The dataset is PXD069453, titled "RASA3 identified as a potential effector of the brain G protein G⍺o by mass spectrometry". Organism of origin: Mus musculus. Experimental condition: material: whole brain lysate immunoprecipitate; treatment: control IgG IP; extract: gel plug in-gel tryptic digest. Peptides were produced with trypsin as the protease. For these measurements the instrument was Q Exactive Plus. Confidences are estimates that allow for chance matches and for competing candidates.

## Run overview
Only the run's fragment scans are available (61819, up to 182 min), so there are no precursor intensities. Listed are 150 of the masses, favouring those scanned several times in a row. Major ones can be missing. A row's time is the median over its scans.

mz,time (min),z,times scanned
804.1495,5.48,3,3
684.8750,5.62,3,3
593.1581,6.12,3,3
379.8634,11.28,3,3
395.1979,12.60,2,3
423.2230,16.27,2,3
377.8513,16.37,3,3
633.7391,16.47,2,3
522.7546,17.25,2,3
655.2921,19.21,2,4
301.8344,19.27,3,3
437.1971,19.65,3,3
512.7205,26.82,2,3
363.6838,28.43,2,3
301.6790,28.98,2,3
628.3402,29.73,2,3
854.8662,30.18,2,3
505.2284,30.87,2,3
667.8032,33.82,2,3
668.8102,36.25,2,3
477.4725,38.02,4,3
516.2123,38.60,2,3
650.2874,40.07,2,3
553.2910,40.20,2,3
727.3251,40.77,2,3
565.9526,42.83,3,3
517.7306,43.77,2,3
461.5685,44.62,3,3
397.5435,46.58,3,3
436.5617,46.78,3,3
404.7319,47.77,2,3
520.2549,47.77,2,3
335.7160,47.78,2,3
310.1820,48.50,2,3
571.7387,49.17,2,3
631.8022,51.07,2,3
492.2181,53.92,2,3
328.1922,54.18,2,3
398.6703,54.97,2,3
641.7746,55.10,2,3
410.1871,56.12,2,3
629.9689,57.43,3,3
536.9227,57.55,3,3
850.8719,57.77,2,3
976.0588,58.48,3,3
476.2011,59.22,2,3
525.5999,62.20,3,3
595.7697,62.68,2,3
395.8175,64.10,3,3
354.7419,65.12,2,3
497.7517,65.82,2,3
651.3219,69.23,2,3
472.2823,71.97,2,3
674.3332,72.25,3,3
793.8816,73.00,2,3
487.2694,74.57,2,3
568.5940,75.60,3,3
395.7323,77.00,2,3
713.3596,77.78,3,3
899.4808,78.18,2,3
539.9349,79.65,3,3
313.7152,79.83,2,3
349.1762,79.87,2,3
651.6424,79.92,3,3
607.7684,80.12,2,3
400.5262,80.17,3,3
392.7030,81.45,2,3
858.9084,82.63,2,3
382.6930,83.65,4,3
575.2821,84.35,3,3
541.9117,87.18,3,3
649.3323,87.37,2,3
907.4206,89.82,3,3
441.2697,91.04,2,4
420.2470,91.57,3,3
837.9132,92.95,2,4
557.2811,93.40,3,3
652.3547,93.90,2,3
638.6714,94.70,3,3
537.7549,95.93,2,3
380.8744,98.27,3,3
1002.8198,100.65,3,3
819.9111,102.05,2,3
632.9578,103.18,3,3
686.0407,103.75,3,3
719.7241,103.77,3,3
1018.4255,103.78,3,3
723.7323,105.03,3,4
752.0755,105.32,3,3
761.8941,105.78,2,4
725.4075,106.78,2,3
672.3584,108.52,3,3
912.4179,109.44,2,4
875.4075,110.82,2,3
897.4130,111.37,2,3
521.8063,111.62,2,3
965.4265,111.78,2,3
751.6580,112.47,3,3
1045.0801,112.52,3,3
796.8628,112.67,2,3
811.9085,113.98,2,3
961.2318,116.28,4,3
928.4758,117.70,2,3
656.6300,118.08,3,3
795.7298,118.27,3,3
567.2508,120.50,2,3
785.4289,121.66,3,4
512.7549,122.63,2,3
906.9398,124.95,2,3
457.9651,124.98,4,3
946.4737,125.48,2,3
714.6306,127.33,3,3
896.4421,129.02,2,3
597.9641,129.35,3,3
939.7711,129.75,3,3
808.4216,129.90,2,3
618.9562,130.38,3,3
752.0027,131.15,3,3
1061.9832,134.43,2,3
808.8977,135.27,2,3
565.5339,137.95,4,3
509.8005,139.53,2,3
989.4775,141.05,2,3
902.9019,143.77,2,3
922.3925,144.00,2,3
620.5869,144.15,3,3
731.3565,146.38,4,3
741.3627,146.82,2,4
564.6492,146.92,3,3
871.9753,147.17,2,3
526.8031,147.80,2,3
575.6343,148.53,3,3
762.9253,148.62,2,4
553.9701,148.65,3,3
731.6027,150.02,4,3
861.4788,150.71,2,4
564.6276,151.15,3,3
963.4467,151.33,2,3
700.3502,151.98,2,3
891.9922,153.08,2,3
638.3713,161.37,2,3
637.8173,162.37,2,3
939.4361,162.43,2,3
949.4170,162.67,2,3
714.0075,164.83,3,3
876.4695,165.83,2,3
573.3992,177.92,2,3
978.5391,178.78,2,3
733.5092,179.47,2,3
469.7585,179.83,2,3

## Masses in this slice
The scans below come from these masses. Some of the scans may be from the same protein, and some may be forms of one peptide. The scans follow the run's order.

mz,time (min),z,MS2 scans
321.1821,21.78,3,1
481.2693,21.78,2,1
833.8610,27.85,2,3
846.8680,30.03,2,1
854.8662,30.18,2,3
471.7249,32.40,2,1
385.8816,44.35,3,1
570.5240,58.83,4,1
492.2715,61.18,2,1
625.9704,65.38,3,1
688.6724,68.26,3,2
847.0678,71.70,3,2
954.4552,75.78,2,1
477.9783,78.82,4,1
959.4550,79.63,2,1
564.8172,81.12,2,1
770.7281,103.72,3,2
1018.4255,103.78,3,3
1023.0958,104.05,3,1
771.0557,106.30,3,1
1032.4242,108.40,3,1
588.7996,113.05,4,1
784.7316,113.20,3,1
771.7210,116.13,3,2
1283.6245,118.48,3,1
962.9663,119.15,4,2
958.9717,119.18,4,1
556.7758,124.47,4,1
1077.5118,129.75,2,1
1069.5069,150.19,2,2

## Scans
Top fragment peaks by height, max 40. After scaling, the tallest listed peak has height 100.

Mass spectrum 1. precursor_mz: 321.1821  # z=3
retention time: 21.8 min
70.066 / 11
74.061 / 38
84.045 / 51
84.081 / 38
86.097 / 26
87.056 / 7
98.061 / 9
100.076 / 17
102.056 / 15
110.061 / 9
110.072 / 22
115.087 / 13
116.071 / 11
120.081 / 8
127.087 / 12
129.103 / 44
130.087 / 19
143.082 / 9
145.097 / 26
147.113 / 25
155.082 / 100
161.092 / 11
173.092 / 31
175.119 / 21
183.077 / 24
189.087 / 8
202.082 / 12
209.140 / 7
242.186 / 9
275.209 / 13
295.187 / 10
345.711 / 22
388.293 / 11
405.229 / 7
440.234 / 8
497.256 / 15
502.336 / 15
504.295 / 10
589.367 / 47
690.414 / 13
Identified fragments:
147.113: y1 +K
74.061: y1 2+
275.209: y2 +K
388.293: y3 +L
502.336: y4 +N
589.367: y5 +S
295.187: y5 2+
690.414: y6 +T
345.711: y6 2+
129.103: y1-H2O
130.087: y1-NH3
183.077: b2-H2O
102.056: a1
173.092: a2
84.045: immonium E-H2O
84.081: immonium K-NH3
86.097: immonium L/I
87.056: immonium N
What it could be: {"EAATSNLKK": "high"}

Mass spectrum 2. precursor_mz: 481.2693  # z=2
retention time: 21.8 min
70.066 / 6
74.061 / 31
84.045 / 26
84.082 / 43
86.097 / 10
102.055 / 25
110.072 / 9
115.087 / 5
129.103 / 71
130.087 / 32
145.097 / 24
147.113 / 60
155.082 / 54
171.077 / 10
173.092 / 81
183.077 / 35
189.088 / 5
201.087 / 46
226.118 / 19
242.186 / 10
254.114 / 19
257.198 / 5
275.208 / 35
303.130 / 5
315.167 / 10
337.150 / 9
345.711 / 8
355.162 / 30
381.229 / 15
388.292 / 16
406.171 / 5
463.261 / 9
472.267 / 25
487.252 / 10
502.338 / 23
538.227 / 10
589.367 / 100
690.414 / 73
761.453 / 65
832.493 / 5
Same neutral mass as scan 1, in a different charge state and at about the same time. Recurring here: scan 1's y1, y2, y3, y4, y5, y6 and y6 2+.
Identified fragments:
147.113: y1 +K
275.208: y2 +K
388.292: y3 +L
502.338: y4 +N
589.367: y5 +S
690.414: y6 +T
345.711: y6 2+
761.453: y7 +A
381.229: y7 2+
832.493: y8 +A
201.087: b2 +EA
129.103: y1-H2O
130.087: y1-NH3
257.198: y2-H2O
183.077: b2-H2O
254.114: b3-H2O
355.162: b4-H2O
102.055: a1
173.092: a2
472.267: precursor-H2O 2+
171.077: internal TS-H2O
189.088: internal TS
242.186: internal LK
303.130: internal TSN
315.167: internal SNL
74.061: immonium T
84.045: immonium E-H2O
84.082: immonium K-NH3
86.097: immonium L/I
What it could be: {"EAATSNLKK": "high"}

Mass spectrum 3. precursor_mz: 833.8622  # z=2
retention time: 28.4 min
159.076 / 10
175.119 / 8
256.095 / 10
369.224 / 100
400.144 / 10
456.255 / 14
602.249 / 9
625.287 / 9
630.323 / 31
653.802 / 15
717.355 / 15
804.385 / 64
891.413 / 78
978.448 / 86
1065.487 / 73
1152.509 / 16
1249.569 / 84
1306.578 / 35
Identified fragments:
175.119: y1 +R
369.224: y3 +PP
456.255: y4 +S
630.323: y6 +SS
717.355: y7 +S
804.385: y8 +S
891.413: y9 +S
978.448: y10 +S
1065.487: y11 +S
1152.509: y12 +S
1249.569: y13 +P
625.287: y13 2+
1306.578: y14 +G
653.802: y14 2+
159.076: b2 +AS
602.249: b7
256.095: b3-H2O
400.144: b5-H2O
What it could be: {"ASDSGPSSSSSSSSSPPR": "high"}

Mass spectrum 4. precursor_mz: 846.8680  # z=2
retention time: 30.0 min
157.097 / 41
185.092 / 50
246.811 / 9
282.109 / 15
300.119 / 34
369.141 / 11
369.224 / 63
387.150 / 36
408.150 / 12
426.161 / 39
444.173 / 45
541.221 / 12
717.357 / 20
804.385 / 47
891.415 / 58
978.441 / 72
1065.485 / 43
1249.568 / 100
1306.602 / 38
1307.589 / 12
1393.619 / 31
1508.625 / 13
Compared with scan 3, this peptide measures about 26.01 Da heavier. Recurring here: scan 3's y3, y7, y8, y9, y10, y11, y13 and y14. Shifted by that mass: scan 3's b2 to 185.092.
Identified fragments:
369.224: y3 +PPR
717.357: y7
804.385: y8 +S
891.415: y9 +S
978.441: y10 +S
1065.485: y11 +S
1249.568: y13 +PS
1306.602: y14 +G
1393.619: y15 +S
1508.625: y16 +D
185.092: b2 +[Delta:H(2)C(2)]-AS
300.119: b3 +D
387.150: b4 +S
444.173: b5 +G
541.221: b6 +P
282.109: b3-H2O
369.141: b4-H2O
426.161: b5-H2O
157.097: a2
What it could be: {"[Delta:H(2)C(2)]-ASDSGPSSSSSSSSSPPR": "fairly high"}

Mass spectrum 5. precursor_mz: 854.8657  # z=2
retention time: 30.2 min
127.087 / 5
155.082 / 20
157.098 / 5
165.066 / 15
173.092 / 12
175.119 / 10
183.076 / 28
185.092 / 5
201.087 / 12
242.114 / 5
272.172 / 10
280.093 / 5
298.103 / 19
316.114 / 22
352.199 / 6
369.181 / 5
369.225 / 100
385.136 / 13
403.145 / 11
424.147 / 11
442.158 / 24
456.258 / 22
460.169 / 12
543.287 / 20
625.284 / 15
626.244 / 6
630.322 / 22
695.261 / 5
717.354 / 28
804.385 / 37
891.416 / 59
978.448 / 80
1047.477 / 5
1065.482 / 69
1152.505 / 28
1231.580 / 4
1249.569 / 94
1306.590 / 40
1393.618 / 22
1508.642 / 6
Compared with scan 3, the neutral mass is about 42.01 Da heavier. Recurring here: that scan's y8, y9, y10, y11, y12, y13, y13 2+ and y14. Moved by the same mass: that scan's b2 to 201.087.
Identified fragments:
175.119: y1 +R
272.172: y2 +P
369.225: y3 +P
456.258: y4 +S
543.287: y5 +S
630.322: y6 +S
717.354: y7 +S
804.385: y8 +S
891.416: y9 +S
978.448: y10 +S
1065.482: y11 +S
1152.505: y12 +S
1249.569: y13 +P
625.284: y13 2+
1306.590: y14 +G
1393.618: y15 +S
1508.642: y16 +D
201.087: b2 +[Acetyl]-AS
316.114: b3 +D
403.145: b4 +S
460.169: b5 +G
352.199: y3-NH3
1047.477: y11-H2O
183.076: b2-H2O
298.103: b3-H2O
385.136: b4-H2O
442.158: b5-H2O
626.244: b7-H2O
173.092: a2
127.087: internal GP-CO
155.082: internal GP
157.098: internal PS-CO
185.092: internal PS
242.114: internal SGP
What it could be: {"[Acetyl]-ASDSGPSSSSSSSSSPPR": "medium"}

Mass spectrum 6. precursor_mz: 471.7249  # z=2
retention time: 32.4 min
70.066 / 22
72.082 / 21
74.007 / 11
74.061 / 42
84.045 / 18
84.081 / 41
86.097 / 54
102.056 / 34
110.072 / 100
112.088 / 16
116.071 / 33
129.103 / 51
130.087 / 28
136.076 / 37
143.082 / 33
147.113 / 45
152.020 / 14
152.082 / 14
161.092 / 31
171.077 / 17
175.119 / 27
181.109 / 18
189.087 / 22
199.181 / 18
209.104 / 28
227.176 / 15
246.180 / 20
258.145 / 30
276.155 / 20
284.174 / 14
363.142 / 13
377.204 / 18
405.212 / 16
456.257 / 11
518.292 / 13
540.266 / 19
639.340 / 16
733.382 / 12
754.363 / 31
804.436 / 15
Identified fragments:
147.113: y1 +K
276.155: y2 +E
377.204: y3 +T
540.266: y4 +Y
639.340: y5 +V
754.363: y6 +D
189.087: b2 +ST
129.103: y1-H2O
130.087: y1-NH3
258.145: y2-H2O
171.077: b2-H2O
161.092: a2
72.082: immonium V
74.061: immonium T
84.045: immonium E-H2O
84.081: immonium K-NH3
102.056: immonium E
136.076: immonium Y
What it could be: {"STDVYTEK": "high"}

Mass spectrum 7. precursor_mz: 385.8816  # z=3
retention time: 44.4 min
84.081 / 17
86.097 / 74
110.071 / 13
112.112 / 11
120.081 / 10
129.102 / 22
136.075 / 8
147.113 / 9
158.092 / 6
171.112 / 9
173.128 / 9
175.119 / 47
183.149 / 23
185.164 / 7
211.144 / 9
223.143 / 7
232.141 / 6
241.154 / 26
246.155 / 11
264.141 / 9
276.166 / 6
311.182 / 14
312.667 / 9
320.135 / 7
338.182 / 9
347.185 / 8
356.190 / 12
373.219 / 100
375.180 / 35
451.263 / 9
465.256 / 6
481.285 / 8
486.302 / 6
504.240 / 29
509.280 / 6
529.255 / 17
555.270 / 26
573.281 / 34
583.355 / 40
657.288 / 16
Identified fragments:
175.119: y1 +R
276.166: y2 +T
373.219: y3 +P
486.302: y4 +I
583.355: y5 +P
375.180: b3 +RM[Oxidation]A
573.281: b5 +PT
158.092: y1-NH3
356.190: y3-NH3
311.182: b3-CH4SO
509.280: b5-CH4SO
555.270: b5-H2O
347.185: a3
183.149: internal PI-CO
211.144: internal PI
86.097: immonium L/I
What it could be: {"RM[Oxidation]APTPIPTR": "high"}

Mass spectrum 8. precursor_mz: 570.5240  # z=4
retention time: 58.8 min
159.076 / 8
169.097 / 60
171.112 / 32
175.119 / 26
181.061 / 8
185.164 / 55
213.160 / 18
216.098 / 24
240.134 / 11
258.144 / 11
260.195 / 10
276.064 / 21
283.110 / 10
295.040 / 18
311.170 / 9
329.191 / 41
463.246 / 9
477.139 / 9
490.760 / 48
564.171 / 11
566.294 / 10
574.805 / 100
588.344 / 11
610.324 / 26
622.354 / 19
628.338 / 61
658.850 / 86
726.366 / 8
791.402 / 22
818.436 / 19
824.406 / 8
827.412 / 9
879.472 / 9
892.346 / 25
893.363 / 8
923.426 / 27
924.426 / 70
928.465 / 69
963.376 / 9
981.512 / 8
Identified fragments:
175.119: y1 +R
329.191: y3 +PG
622.354: y5 +HR
490.760: y8 2+ +PFN
574.805: y10 2+ +PA
610.324: y11 2+ +A
658.850: y12 2+ +P
463.246: y13 3+ +A
171.112: b2 +VA
258.144: b3 +S
892.346: b10
963.376: b11 +A
566.294: y10-NH3 2+
923.426: y18-H2O 2+
240.134: b3-H2O
311.170: b4-H2O
159.076: internal AS
169.097: internal AP
216.098: internal ASG
276.064: internal C[Carbamidomethyl]D
What it could be: {"VASASGGSC[Carbamidomethyl]DAPAPAPFNHRPGR": "fairly high"}

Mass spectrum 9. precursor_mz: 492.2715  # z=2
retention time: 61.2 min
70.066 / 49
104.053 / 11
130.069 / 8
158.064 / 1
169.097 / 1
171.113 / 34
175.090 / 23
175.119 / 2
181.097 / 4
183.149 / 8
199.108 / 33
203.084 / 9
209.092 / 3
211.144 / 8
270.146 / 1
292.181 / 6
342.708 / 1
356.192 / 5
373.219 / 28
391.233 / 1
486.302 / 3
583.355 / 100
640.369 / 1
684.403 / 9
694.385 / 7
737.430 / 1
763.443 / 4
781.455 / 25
Against scan 7, the neutral mass is about 172.09 Da lighter. Shared peaks include scan 7's y1, y3, y4 and y5. Moved by the same mass: that scan's b3 to 203.084 (b2 here).
Identified fragments:
175.119: y1 +R
373.219: y3 +PT
486.302: y4 +I
583.355: y5 +P
292.181: y5 2+
684.403: y6 +T
342.708: y6 2+
781.455: y7 +P
391.233: y7 2+
203.084: b2 +MA
356.192: y3-NH3
763.443: y7-H2O
175.090: a2
169.097: internal AP
171.113: internal PT-CO
181.097: internal PT-H2O
183.149: internal PI-CO
199.108: internal PT
211.144: internal PI
270.146: internal APT
70.066: immonium P
104.053: immonium M
What it could be: {"MAPTPIPTR": "high"}

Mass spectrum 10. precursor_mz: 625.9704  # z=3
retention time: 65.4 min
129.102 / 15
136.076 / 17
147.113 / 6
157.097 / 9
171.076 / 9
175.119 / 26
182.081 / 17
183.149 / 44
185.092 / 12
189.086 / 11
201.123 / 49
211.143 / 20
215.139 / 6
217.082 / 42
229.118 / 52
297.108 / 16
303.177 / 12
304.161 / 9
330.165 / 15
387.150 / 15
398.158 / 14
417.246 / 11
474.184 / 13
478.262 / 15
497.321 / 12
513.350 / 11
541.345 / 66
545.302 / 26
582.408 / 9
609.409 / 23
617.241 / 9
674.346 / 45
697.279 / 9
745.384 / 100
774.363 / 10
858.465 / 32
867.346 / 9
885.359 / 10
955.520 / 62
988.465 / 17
Identified fragments:
175.119: y1 +R
304.161: y2 +E
417.246: y3 +I
545.302: y4 +Q
674.346: y5 +E
745.384: y6 +A
858.465: y7 +I
955.520: y8 +P
478.262: y8 2+
185.092: b2 +SP
387.150: b4 +SD
474.184: b5 +S
157.097: a2
171.076: internal ST-H2O
183.149: internal PI-CO
189.086: internal ST
211.143: internal PI
What it could be: {"SPSDSSTASTPIAEQIER": "high"}

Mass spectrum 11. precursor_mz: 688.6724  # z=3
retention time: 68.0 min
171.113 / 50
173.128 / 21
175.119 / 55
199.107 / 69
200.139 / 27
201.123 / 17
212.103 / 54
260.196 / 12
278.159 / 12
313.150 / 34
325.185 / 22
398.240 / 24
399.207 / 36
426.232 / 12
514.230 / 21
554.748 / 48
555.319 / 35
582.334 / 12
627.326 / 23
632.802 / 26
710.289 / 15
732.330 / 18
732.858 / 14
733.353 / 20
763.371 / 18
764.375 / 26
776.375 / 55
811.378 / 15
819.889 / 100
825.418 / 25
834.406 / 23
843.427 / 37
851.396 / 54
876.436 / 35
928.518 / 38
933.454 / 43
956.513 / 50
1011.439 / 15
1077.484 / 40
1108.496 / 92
Identified fragments:
175.119: y1 +R
278.159: y4 2+ +SHR
632.802: y10 2+
732.858: y12 2+ +SL
776.375: y13 2+ +S
819.889: y14 2+ +S
876.436: y15 2+ +L
933.454: y16 2+ +N
199.107: b2 +TP
313.150: b3 +N
426.232: b4 +L
811.378: y14-NH3 2+
171.113: a2
398.240: a4
173.128: internal LS-CO
201.123: internal LS
212.103: internal PN
325.185: internal PNL
710.289: internal PC[Carbamidomethyl]SHLD
733.353: y12 2+ 13C
What it could be: {"TPNLSSSLPC[Carbamidomethyl]SHLDSHRR": "fairly high"}

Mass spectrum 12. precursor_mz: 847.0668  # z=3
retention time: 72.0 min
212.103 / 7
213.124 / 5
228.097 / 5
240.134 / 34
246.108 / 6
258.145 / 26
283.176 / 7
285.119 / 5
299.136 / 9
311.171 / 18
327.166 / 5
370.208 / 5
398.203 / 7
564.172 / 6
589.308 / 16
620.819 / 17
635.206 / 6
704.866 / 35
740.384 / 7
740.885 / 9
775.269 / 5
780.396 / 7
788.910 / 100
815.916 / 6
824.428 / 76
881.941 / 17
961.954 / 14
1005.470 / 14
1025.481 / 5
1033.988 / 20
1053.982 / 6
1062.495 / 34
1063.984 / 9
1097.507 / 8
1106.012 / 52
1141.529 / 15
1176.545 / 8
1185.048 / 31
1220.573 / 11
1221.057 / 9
Relative to scan 8, this peptide measures about 260.11 Da heavier. The peaks in common include scan 8's b3. Shifted by that mass, divided by the ion's charge: that scan's y3 to 589.308 (y5 here), y8 2+ to 620.819 (y10 2+ here), y10 2+ to 704.866 (y12 2+ here), y11 2+ to 740.384 (y13 2+ here), y12 2+ to 788.910 (y14 2+ here).
Identified fragments:
589.308: y5
620.819: y10 2+
704.866: y12 2+ +PA
740.384: y13 2+ +A
788.910: y14 2+ +P
824.428: y15 2+ +A
881.941: y16 2+ +D
961.954: y17 2+ +C[Carbamidomethyl]
1005.470: y18 2+ +S
1033.988: y19 2+ +G
1062.495: y20 2+ +G
1106.012: y21 2+ +S
1141.529: y22 2+ +A
1185.048: y23 2+ +S
1220.573: y24 2+ +A
258.145: b3 +VAS
780.396: y14-NH3 2+
815.916: y15-NH3 2+
1053.982: y20-NH3 2+
1097.507: y21-NH3 2+
240.134: b3-H2O
311.171: b4-H2O
398.203: b5-H2O
228.097: internal SAS-H2O
246.108: internal SAS
740.885: y13 2+ 13C
What it could be: {"VASASGGSC[Carbamidomethyl]DAPAPAPFNHRPGRPY": "high"}

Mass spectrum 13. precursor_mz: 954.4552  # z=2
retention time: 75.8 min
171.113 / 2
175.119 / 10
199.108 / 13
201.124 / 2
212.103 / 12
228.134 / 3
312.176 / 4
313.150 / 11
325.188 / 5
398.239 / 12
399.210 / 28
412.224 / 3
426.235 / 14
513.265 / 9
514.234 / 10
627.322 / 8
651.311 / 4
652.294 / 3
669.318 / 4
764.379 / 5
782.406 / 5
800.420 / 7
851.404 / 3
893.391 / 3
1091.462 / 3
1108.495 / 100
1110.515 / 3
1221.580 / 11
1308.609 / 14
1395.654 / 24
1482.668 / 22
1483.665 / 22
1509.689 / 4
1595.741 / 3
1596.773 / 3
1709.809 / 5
Against scan 11, this peptide measures about 156.10 Da lighter. The peaks in common include that scan's b2, b3, b4 and y1.
Identified fragments:
175.119: y1 +R
312.176: y2 +H
399.210: y3 +S
514.234: y4 +D
627.322: y5 +L
764.379: y6 +H
851.404: y7 +S
1108.495: y9 +PC[Carbamidomethyl]
1221.580: y10 +L
1308.609: y11 +S
1395.654: y12 +S
1482.668: y13 +S
1595.741: y14 +L
1709.809: y15 +N
199.108: b2 +TP
313.150: b3 +N
426.235: b4 +L
513.265: b5 +S
800.420: b8 +SSL
1509.689: b14
1091.462: y9-NH3
669.318: b7-H2O
782.406: b8-H2O
171.113: a2
398.239: a4
201.124: internal LS
212.103: internal PN
228.134: internal NL
325.188: internal PNL
1483.665: y13 13C
What it could be: {"TPNLSSSLPC[Carbamidomethyl]SHLDSHR": "high"}

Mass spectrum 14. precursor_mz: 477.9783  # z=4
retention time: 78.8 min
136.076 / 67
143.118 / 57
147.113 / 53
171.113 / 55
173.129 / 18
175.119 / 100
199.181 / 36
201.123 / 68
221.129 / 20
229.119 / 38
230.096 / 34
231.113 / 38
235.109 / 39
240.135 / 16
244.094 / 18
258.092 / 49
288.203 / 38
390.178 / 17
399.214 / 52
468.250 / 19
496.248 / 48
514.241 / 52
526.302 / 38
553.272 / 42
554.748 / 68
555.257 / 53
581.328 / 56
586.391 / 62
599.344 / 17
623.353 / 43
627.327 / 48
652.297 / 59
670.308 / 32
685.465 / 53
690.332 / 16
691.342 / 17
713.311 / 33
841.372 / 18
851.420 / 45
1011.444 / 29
Against scan 13, this peptide measures about 0.99 Da heavier. Shared peaks include that scan's y1, y3, y5 and y7. Shifted by that mass: scan 13's b5 to 514.241.
Identified fragments:
175.119: y1 +R
399.214: y3 +SH
627.327: y5 +LD
851.420: y7 +SH
1011.444: y8 +C[Carbamidomethyl]
554.748: y9 2+ +P
514.241: b5
496.248: b5-H2O
670.308: b7-H2O
171.113: a2
What it could be: {"TPN[Deamidated]LSSSLPC[Carbamidomethyl]SHLDSHR": "medium"}

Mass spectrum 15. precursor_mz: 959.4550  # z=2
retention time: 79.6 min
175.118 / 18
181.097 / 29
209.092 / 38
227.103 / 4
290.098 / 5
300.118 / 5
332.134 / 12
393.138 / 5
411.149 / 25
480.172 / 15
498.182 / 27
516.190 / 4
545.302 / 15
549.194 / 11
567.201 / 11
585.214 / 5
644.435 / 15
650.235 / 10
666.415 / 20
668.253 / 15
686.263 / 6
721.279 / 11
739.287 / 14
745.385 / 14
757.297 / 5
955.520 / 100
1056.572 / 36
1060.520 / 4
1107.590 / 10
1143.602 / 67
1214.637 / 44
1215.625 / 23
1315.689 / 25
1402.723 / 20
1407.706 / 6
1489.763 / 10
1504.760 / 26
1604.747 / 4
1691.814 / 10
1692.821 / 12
Against scan 10, the neutral mass is about 42.01 Da heavier. The peaks in common include scan 10's y1, y4, y6 and y8. Moved by the same mass: scan 10's b2 to 227.103, b5 to 516.190.
Identified fragments:
175.118: y1 +R
545.302: y4 +QIE
745.385: y6 +AE
955.520: y8 +PI
1056.572: y9 +T
1143.602: y10 +S
1214.637: y11 +A
1315.689: y12 +T
1402.723: y13 +S
1489.763: y14 +S
1604.747: y15 +D
1691.814: y16 +S
227.103: b2 +[Acetyl]-SP
516.190: b5 +SDS
209.092: b2-H2O
411.149: b4-H2O
498.182: b5-H2O
585.214: b6-H2O
686.263: b7-H2O
757.297: b8-H2O
290.098: internal SDS
300.118: internal PSD
1692.821: y16 13C
What it could be: {"[Acetyl]-SPSDSSTASTPIAEQIER": "fairly high"}

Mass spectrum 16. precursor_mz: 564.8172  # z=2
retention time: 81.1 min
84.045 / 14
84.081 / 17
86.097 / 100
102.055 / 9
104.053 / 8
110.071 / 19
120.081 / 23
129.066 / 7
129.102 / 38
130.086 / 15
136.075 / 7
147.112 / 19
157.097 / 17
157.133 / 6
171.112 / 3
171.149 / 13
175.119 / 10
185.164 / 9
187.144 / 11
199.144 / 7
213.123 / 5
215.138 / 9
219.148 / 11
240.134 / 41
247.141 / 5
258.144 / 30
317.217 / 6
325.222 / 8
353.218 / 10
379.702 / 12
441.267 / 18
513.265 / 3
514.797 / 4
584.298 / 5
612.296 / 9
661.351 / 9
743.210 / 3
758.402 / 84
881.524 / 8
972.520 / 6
Identified fragments:
147.112: y1 +K
317.217: y3 +GI
661.351: y7
758.402: y8 +P
379.702: y8 2+
157.097: b2 +GV
258.144: b3 +T
130.086: y1-NH3
240.134: b3-H2O
353.218: b4-H2O
129.102: a2
129.066: internal GA
171.112: internal GI
187.144: internal TL-CO
215.138: internal TL
84.045: immonium E-H2O
84.081: immonium K-NH3
86.097: immonium L/I
102.055: immonium E
What it could be: {"GVTLPGASEGIK": "high"}

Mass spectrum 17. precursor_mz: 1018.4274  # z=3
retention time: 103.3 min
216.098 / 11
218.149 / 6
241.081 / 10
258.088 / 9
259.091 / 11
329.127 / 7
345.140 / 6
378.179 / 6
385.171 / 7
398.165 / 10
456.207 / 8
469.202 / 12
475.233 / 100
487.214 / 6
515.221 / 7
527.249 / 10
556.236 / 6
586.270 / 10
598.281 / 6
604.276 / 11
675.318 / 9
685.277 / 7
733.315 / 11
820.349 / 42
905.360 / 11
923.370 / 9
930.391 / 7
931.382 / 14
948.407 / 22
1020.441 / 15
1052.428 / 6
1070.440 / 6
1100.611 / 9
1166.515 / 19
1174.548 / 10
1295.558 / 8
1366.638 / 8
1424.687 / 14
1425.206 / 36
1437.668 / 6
Identified fragments:
218.149: y2 +AK
378.179: y3 +C[Carbamidomethyl]
475.233: y4 +P
604.276: y5 +E
733.315: y6 +E
820.349: y7 +S
948.407: y8 +Q
1166.515: y10 +FA
1295.558: y11 +E
487.214: b5
923.370: b9
1070.440: b10 +F
586.270: y5-H2O
930.391: y8-H2O
931.382: y8-NH3
398.165: b4-H2O
469.202: b5-H2O
556.236: b6-H2O
685.277: b7-H2O
905.360: b9-H2O
1052.428: b10-H2O
216.098: internal SQ
241.081: internal EE-H2O
259.091: internal EE
329.127: internal PC[Carbamidomethyl]A
345.140: internal SQE
What it could be: {"EGTQASEGYFSQSQEEEFAQSEEPC[Carbamidomethyl]AK": "fairly high"}

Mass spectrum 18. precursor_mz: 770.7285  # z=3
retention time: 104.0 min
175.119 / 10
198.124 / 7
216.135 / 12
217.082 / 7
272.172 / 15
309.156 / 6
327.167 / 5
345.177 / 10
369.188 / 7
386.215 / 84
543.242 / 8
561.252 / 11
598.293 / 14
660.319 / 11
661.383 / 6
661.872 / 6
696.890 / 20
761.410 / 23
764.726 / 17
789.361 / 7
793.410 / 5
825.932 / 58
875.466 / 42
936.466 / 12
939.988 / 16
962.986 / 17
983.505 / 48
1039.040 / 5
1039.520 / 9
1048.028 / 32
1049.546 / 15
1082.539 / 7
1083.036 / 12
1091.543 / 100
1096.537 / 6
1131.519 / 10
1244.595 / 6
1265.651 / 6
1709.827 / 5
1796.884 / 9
Identified fragments:
175.119: y1 +R
272.172: y2 +P
386.215: y3 +N
598.293: y5 +PD
696.890: y13 2+
761.410: y14 2+ +E
825.932: y15 2+ +E
875.466: y16 2+ +V
939.988: y17 2+ +E
983.505: y18 2+ +S
1048.028: y19 2+ +E
1091.543: y20 2+ +S
216.135: b2 +KS
345.177: b3 +E
561.252: b5 +SE
660.319: b6 +V
789.361: b7 +E
1131.519: b11
1244.595: b12 +I
962.986: b18 2+
369.188: y3-NH3
936.466: y8-NH3
1049.546: y9-NH3
1039.520: y19-NH3 2+
1082.539: y20-H2O 2+
1083.036: y20-NH3 2+
198.124: b2-H2O
327.167: b3-H2O
543.242: b5-H2O
764.726: precursor-H2O 3+
217.082: internal SE
What it could be: {"KSESEVEEAAAIIAQRPDNPR": "high"}

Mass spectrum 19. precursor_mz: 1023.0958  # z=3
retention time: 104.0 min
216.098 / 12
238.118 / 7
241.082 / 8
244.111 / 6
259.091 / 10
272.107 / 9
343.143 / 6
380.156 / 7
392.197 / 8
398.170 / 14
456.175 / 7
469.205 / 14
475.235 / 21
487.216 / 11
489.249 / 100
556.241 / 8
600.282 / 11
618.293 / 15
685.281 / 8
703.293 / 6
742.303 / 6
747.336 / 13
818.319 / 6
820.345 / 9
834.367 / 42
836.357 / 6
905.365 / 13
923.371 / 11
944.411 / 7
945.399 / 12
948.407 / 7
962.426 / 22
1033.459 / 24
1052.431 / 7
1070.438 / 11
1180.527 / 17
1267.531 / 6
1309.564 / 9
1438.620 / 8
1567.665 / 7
Relative to scan 17, the neutral mass is about 14.01 Da heavier. Recurring here: that scan's b5, b9 and b10. Moved by the same mass: that scan's y4 to 489.249, y5 to 618.293, y6 to 747.336, y7 to 834.367, y8 to 962.426.
Identified fragments:
392.197: y3 +C[Propionamide]AK
489.249: y4 +P
618.293: y5 +E
747.336: y6 +E
834.367: y7 +S
962.426: y8 +Q
1033.459: y9 +A
1180.527: y10 +F
1309.564: y11 +E
1438.620: y12 +E
1567.665: y13 +E
487.216: b5
703.293: b7 +SE
923.371: b9 +GY
1070.438: b10 +F
600.282: y5-H2O
944.411: y8-H2O
945.399: y8-NH3
398.170: b4-H2O
469.205: b5-H2O
556.241: b6-H2O
685.281: b7-H2O
742.303: b8-H2O
905.365: b9-H2O
1052.431: b10-H2O
1267.531: b12-H2O
216.098: internal SQ
241.082: internal EE-H2O
244.111: internal PC[Propionamide]-CO
259.091: internal EE
272.107: internal PC[Propionamide]
343.143: internal PC[Propionamide]A
What it could be: {"EGTQASEGYFSQSQEEEFAQSEEPC[Propionamide]AK": "medium"}

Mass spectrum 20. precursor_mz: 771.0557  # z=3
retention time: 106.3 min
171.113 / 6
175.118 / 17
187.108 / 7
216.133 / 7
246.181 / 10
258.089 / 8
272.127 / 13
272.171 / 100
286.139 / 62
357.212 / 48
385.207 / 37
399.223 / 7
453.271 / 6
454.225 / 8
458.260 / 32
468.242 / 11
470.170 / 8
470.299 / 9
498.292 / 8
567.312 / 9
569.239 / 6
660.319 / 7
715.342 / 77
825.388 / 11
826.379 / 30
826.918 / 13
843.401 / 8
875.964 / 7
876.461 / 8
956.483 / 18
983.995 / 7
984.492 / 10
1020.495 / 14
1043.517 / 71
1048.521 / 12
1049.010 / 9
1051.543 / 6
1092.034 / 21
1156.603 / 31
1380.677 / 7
Compared with scan 18, the neutral mass is about 0.98 Da heavier. Recurring here: scan 18's b2, b6, y1 and y2. Shifted by that mass, divided by the ion's charge: that scan's y16 2+ to 875.964, y18 2+ to 983.995, y19 2+ to 1048.521, y20 2+ to 1092.034.
Identified fragments:
175.118: y1 +R
272.171: y2 +P
875.964: y16 2+
983.995: y18 2+ +SE
1048.521: y19 2+ +E
1092.034: y20 2+ +S
216.133: b2 +KS
660.319: b6
1020.495: b19 2+
272.127: b5-H2O 2+
876.461: y16 2+ 13C
984.492: y18 2+ 13C
What it could be: {"KSESEVEEAAAIIAQRPDN[Deamidated]PR": "fairly high"}

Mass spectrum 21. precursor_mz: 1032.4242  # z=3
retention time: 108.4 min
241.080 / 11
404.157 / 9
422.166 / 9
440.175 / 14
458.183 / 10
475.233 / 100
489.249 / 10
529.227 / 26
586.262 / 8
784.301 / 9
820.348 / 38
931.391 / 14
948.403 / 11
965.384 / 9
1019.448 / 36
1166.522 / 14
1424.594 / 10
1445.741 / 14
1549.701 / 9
Identified fragments:
475.233: y4
820.348: y7 +SEE
948.403: y8 +Q
1019.448: y9 +A
1166.522: y10 +F
1424.594: y12 +EE
458.183: b4
529.227: b5 +A
965.384: b9
586.262: y5-H2O
931.391: y8-NH3
440.175: b4-H2O
784.301: b8-H2O
What it could be: {"[Acetyl]-EGTQASEGYFSQSQEEEFAQSEEPC[Carbamidomethyl]AK": "low"}

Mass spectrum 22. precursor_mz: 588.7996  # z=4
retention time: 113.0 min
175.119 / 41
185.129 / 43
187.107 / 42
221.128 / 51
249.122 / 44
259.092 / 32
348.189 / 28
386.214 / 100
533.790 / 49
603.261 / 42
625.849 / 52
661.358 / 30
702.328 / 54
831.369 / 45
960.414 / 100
Identified fragments:
175.119: y1 +R
386.214: y3 +NP
533.790: y9 2+
625.849: y11 2+ +AI
603.261: b5
702.328: b6 +V
831.369: b7 +E
960.414: b8 +E
185.129: internal AI
259.092: internal EE
What it could be: {"[Acetyl]-KSESEVEEAAAIIAQRPDNPR": "very low"}

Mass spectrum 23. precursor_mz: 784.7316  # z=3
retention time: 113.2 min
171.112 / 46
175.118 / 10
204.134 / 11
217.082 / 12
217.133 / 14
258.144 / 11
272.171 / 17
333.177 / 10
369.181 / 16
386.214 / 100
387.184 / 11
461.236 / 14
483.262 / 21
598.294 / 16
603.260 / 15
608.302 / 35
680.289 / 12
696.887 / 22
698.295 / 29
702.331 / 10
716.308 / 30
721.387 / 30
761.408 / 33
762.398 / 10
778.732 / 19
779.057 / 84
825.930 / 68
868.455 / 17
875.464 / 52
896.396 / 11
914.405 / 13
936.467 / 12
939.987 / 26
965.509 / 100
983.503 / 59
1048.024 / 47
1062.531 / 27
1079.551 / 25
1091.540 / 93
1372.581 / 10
Against scan 18, this peptide measures about 42.01 Da heavier. Recurring here: that scan's y13 2+, y14 2+, y15 2+, y16 2+, y17 2+, y18 2+, y19 2+ and y20 2+. Moved by the same mass: scan 18's b2 to 258.144, b3 to 387.184, b5 to 603.260, b6 to 702.331.
Identified fragments:
175.118: y1 +R
272.171: y2 +P
386.214: y3 +N
598.294: y5 +PD
696.887: y13 2+
761.408: y14 2+ +E
825.930: y15 2+ +E
875.464: y16 2+ +V
939.987: y17 2+ +E
983.503: y18 2+ +S
1048.024: y19 2+ +E
1091.540: y20 2+ +S
171.112: b1 +[Acetyl]-K
258.144: b2 +S
387.184: b3 +E
603.260: b5 +SE
702.331: b6 +V
936.467: y8-NH3
778.732: precursor-H2O 3+
779.057: precursor-NH3 3+
217.082: internal SE
What it could be: {"[Acetyl]-KSESEVEEAAAIIAQRPDNPR": "fairly high"}

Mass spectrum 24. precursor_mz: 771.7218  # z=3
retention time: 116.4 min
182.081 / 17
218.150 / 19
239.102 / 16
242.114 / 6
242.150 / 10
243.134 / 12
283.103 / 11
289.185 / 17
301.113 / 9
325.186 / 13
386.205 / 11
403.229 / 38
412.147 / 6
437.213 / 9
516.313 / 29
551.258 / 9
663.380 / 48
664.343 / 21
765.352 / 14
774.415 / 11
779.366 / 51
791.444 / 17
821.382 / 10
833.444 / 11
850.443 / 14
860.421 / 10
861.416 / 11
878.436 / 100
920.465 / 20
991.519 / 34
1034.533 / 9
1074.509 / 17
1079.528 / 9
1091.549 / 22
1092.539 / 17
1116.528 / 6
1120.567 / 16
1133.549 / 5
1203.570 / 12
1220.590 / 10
Identified fragments: no ion series assigned
What it could be: unassigned

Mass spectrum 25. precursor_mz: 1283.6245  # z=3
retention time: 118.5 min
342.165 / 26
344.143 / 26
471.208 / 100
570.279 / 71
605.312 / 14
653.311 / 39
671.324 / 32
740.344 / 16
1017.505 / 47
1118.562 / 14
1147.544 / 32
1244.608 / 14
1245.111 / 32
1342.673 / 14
Identified fragments:
605.312: y5
1017.505: y9
1118.562: y10 +T
1147.544: y21 2+
1244.608: y23 2+ +PP
342.165: b3 +[Acetyl]-ALD
471.208: b4 +E
570.279: b5 +V
671.324: b6 +T
653.311: b6-H2O
740.344: b7-H2O
344.143: internal DEV
1245.111: y23 2+ 13C
What it could be: {"[Acetyl]-ALDEVTSSQPPPPPPPPPPTQEAQETTPSLDEELSK": "low"}

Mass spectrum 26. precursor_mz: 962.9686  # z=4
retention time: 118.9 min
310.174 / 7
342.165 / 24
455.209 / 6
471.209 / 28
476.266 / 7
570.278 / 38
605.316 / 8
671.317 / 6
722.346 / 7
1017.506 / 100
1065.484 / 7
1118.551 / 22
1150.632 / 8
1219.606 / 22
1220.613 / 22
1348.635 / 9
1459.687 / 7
Identified fragments:
476.266: y4
605.316: y5 +E
1017.506: y9
1118.551: y10 +T
1219.606: y11 +T
1348.635: y12 +E
342.165: b3 +[Acetyl]-ALD
471.209: b4 +E
570.278: b5 +V
671.317: b6 +T
1459.687: y13-NH3
1220.613: y11 13C
What it could be: {"[Acetyl]-ALDEVTSSQPPPPPPPPPPTQEAQETTPSLDEELSK": "low"}

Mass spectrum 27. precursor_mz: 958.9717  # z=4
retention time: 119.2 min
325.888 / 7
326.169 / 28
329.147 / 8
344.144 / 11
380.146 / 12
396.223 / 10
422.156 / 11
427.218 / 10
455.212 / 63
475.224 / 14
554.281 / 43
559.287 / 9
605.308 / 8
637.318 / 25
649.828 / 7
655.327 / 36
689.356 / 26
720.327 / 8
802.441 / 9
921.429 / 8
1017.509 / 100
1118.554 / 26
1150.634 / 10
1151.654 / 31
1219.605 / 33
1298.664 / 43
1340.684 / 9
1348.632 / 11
Identified fragments:
605.308: y5
720.327: y6 +D
1017.509: y9 +PSL
1118.554: y10 +T
1219.605: y11 +T
1348.632: y12 +E
326.169: b3 +[Delta:H(2)C(2)]-ALD
455.212: b4 +E
554.281: b5 +V
655.327: b6 +T
637.318: b6-H2O
427.218: a4
329.147: internal QEA
344.144: internal DEV
What it could be: {"[Delta:H(2)C(2)]-ALDEVTSSQPPPPPPPPPPTQEAQETTPSLDEELSK": "low"}

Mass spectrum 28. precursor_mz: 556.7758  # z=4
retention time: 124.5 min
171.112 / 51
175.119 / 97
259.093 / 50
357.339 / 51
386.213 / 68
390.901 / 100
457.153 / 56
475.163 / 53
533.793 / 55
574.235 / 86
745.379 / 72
Identified fragments:
175.119: y1 +R
386.213: y3 +NP
533.793: y9 2+
259.093: b2 +[Acetyl]-SE
475.163: b4 +SE
574.235: b5 +V
457.153: b4-H2O
What it could be: {"[Acetyl]-SESEVEEAAAIIAQRPDNPR": "low"}

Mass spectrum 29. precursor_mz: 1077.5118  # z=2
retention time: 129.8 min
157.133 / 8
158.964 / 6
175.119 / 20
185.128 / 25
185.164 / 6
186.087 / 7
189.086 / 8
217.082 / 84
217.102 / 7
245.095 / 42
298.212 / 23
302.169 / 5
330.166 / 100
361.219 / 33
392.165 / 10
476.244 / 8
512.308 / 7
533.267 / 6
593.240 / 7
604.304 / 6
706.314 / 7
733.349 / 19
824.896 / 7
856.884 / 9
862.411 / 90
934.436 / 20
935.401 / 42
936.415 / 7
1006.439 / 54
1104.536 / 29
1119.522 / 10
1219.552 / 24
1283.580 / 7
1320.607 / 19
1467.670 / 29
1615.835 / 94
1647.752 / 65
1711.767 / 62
Identified fragments:
175.119: y1 +R
361.219: y3 +SV
476.244: y4 +D
604.304: y5 +Q
733.349: y6 +E
935.401: y8 +SD
1006.439: y9 +A
1119.522: y10 +L
1320.607: y12 +SN
1467.670: y13 +F
1711.767: y15 +PM[Oxidation]
217.082: b2 +SE
330.166: b3 +I
1647.752: y15-CH4SO
189.086: a2
302.169: a3
157.133: internal LA-CO
185.128: internal LA
217.102: internal PM[Oxidation]-CO
245.095: internal PM[Oxidation]
392.165: internal PM[Oxidation]F
593.240: internal PM[Oxidation]FSN
What it could be: {"SEIIPM[Oxidation]FSNLASDEQDSVR": "fairly high"}

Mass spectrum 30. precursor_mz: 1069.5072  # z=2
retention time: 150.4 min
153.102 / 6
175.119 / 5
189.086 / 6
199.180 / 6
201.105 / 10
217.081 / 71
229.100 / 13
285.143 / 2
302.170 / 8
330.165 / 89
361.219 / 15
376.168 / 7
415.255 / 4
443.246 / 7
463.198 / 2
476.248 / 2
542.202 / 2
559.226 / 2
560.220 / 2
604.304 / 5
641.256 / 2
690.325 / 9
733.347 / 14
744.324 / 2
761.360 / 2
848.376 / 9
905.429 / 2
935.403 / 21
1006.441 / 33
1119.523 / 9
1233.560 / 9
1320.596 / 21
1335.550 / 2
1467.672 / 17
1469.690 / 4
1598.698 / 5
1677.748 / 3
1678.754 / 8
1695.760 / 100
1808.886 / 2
Compared with scan 29, the neutral mass is about 16.01 Da lighter. Recurring here: scan 29's y4, y5, y6, y8, y9, y10, y12 and y13. Shifted by that mass: scan 29's y15 to 1695.760.
Identified fragments:
175.119: y1 +R
361.219: y3 +SV
476.248: y4 +D
604.304: y5 +Q
733.347: y6 +E
848.376: y7 +D
935.403: y8 +S
1006.441: y9 +A
1119.523: y10 +L
1233.560: y11 +N
1320.596: y12 +S
1467.672: y13 +F
1598.698: y14 +M
1695.760: y15 +P
217.081: b2 +SE
330.165: b3 +I
443.246: b4 +I
1677.748: y15-H2O
189.086: a2
302.170: a3
415.255: a4
201.105: internal PM-CO
229.100: internal PM
376.168: internal PMF
463.198: internal PMFS
690.325: internal PMFSNL
What it could be: {"SEIIPMFSNLASDEQDSVR": "high"}

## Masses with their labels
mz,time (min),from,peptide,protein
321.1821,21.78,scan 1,EAATSNLKK,Ppp2r1a
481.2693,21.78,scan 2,EAATSNLKK,Ppp2r1a
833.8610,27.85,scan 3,ASDSGPSSSSSSSSSPPR,Dbn1
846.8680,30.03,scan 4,[Delta:H(2)C(2)]-ASDSGPSSSSSSSSSPPR,Dbn1
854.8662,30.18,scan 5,[Acetyl]-ASDSGPSSSSSSSSSPPR (uncertain),"Dbn1, if the peptide is right"
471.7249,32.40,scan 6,STDVYTEK,Sdc2
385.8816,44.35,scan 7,RM[Oxidation]APTPIPTR,Dbn1
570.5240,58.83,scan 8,VASASGGSC[Carbamidomethyl]DAPAPAPFNHRPGR,Dbn1
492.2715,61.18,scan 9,MAPTPIPTR,Dbn1
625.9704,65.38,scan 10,SPSDSSTASTPIAEQIER,Dbn1
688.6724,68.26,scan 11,TPNLSSSLPC[Carbamidomethyl]SHLDSHRR,Dbn1
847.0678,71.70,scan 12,VASASGGSC[Carbamidomethyl]DAPAPAPFNHRPGRPY,Dbn1
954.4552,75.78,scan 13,TPNLSSSLPC[Carbamidomethyl]SHLDSHR,Dbn1
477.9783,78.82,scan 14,TPN[Deamidated]LSSSLPC[Carbamidomethyl]SHLDSHR (uncertain),"Dbn1, if the peptide is right"
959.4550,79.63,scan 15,[Acetyl]-SPSDSSTASTPIAEQIER,Dbn1
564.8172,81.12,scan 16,GVTLPGASEGIK,Slc6a11
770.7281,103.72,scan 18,KSESEVEEAAAIIAQRPDNPR,Dbn1
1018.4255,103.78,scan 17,EGTQASEGYFSQSQEEEFAQSEEPC[Carbamidomethyl]AK,Dbn1
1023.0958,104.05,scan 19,EGTQASEGYFSQSQEEEFAQSEEPC[Propionamide]AK (uncertain),"Dbn1, if the peptide is right"
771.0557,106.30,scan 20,KSESEVEEAAAIIAQRPDN[Deamidated]PR,Dbn1
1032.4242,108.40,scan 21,[Acetyl]-EGTQASEGYFSQSQEEEFAQSEEPC[Carbamidomethyl]AK (only a guess),"Dbn1, if the peptide is right"
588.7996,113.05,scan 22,[Acetyl]-KSESEVEEAAAIIAQRPDNPR (only a guess),"Dbn1, if the peptide is right"
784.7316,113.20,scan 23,[Acetyl]-KSESEVEEAAAIIAQRPDNPR,Dbn1
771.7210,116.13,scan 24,unassigned,-
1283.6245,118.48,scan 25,[Acetyl]-ALDEVTSSQPPPPPPPPPPTQEAQETTPSLDEELSK (only a guess),"Dbn1, if the peptide is right"
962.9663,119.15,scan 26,[Acetyl]-ALDEVTSSQPPPPPPPPPPTQEAQETTPSLDEELSK (only a guess),"Dbn1, if the peptide is right"
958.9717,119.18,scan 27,[Delta:H(2)C(2)]-ALDEVTSSQPPPPPPPPPPTQEAQETTPSLDEELSK (only a guess),"Dbn1, if the peptide is right"
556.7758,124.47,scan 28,[Acetyl]-SESEVEEAAAIIAQRPDNPR (only a guess),"Dbn1, if the peptide is right"
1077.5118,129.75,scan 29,SEIIPM[Oxidation]FSNLASDEQDSVR,Ppp2r1a
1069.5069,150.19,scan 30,SEIIPMFSNLASDEQDSVR,Ppp2r1a

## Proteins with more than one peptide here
- Scans 1, 2, 29 and 30: 2 peptides of Serine/threonine-protein phosphatase 2A 65 kDa regulatory subunit A alpha isoform (Ppp2r1a, Q76MZ3). These scans cover residues 203-221 and 460-468 of its 589 residues.
- Scans 3, 4, 7, 8, 9, 10, 11, 12, 13, 15, 17, 18, 20 and 23: 10 peptides of Drebrin (Dbn1, Q9QXS6). These scans cover residues 271-291, 300-324, 330-347, 358-402 and 646-672 of its 706 residues. Scans 5, 14, 19, 21, 22, 25, 26, 27 and 28 may belong here too.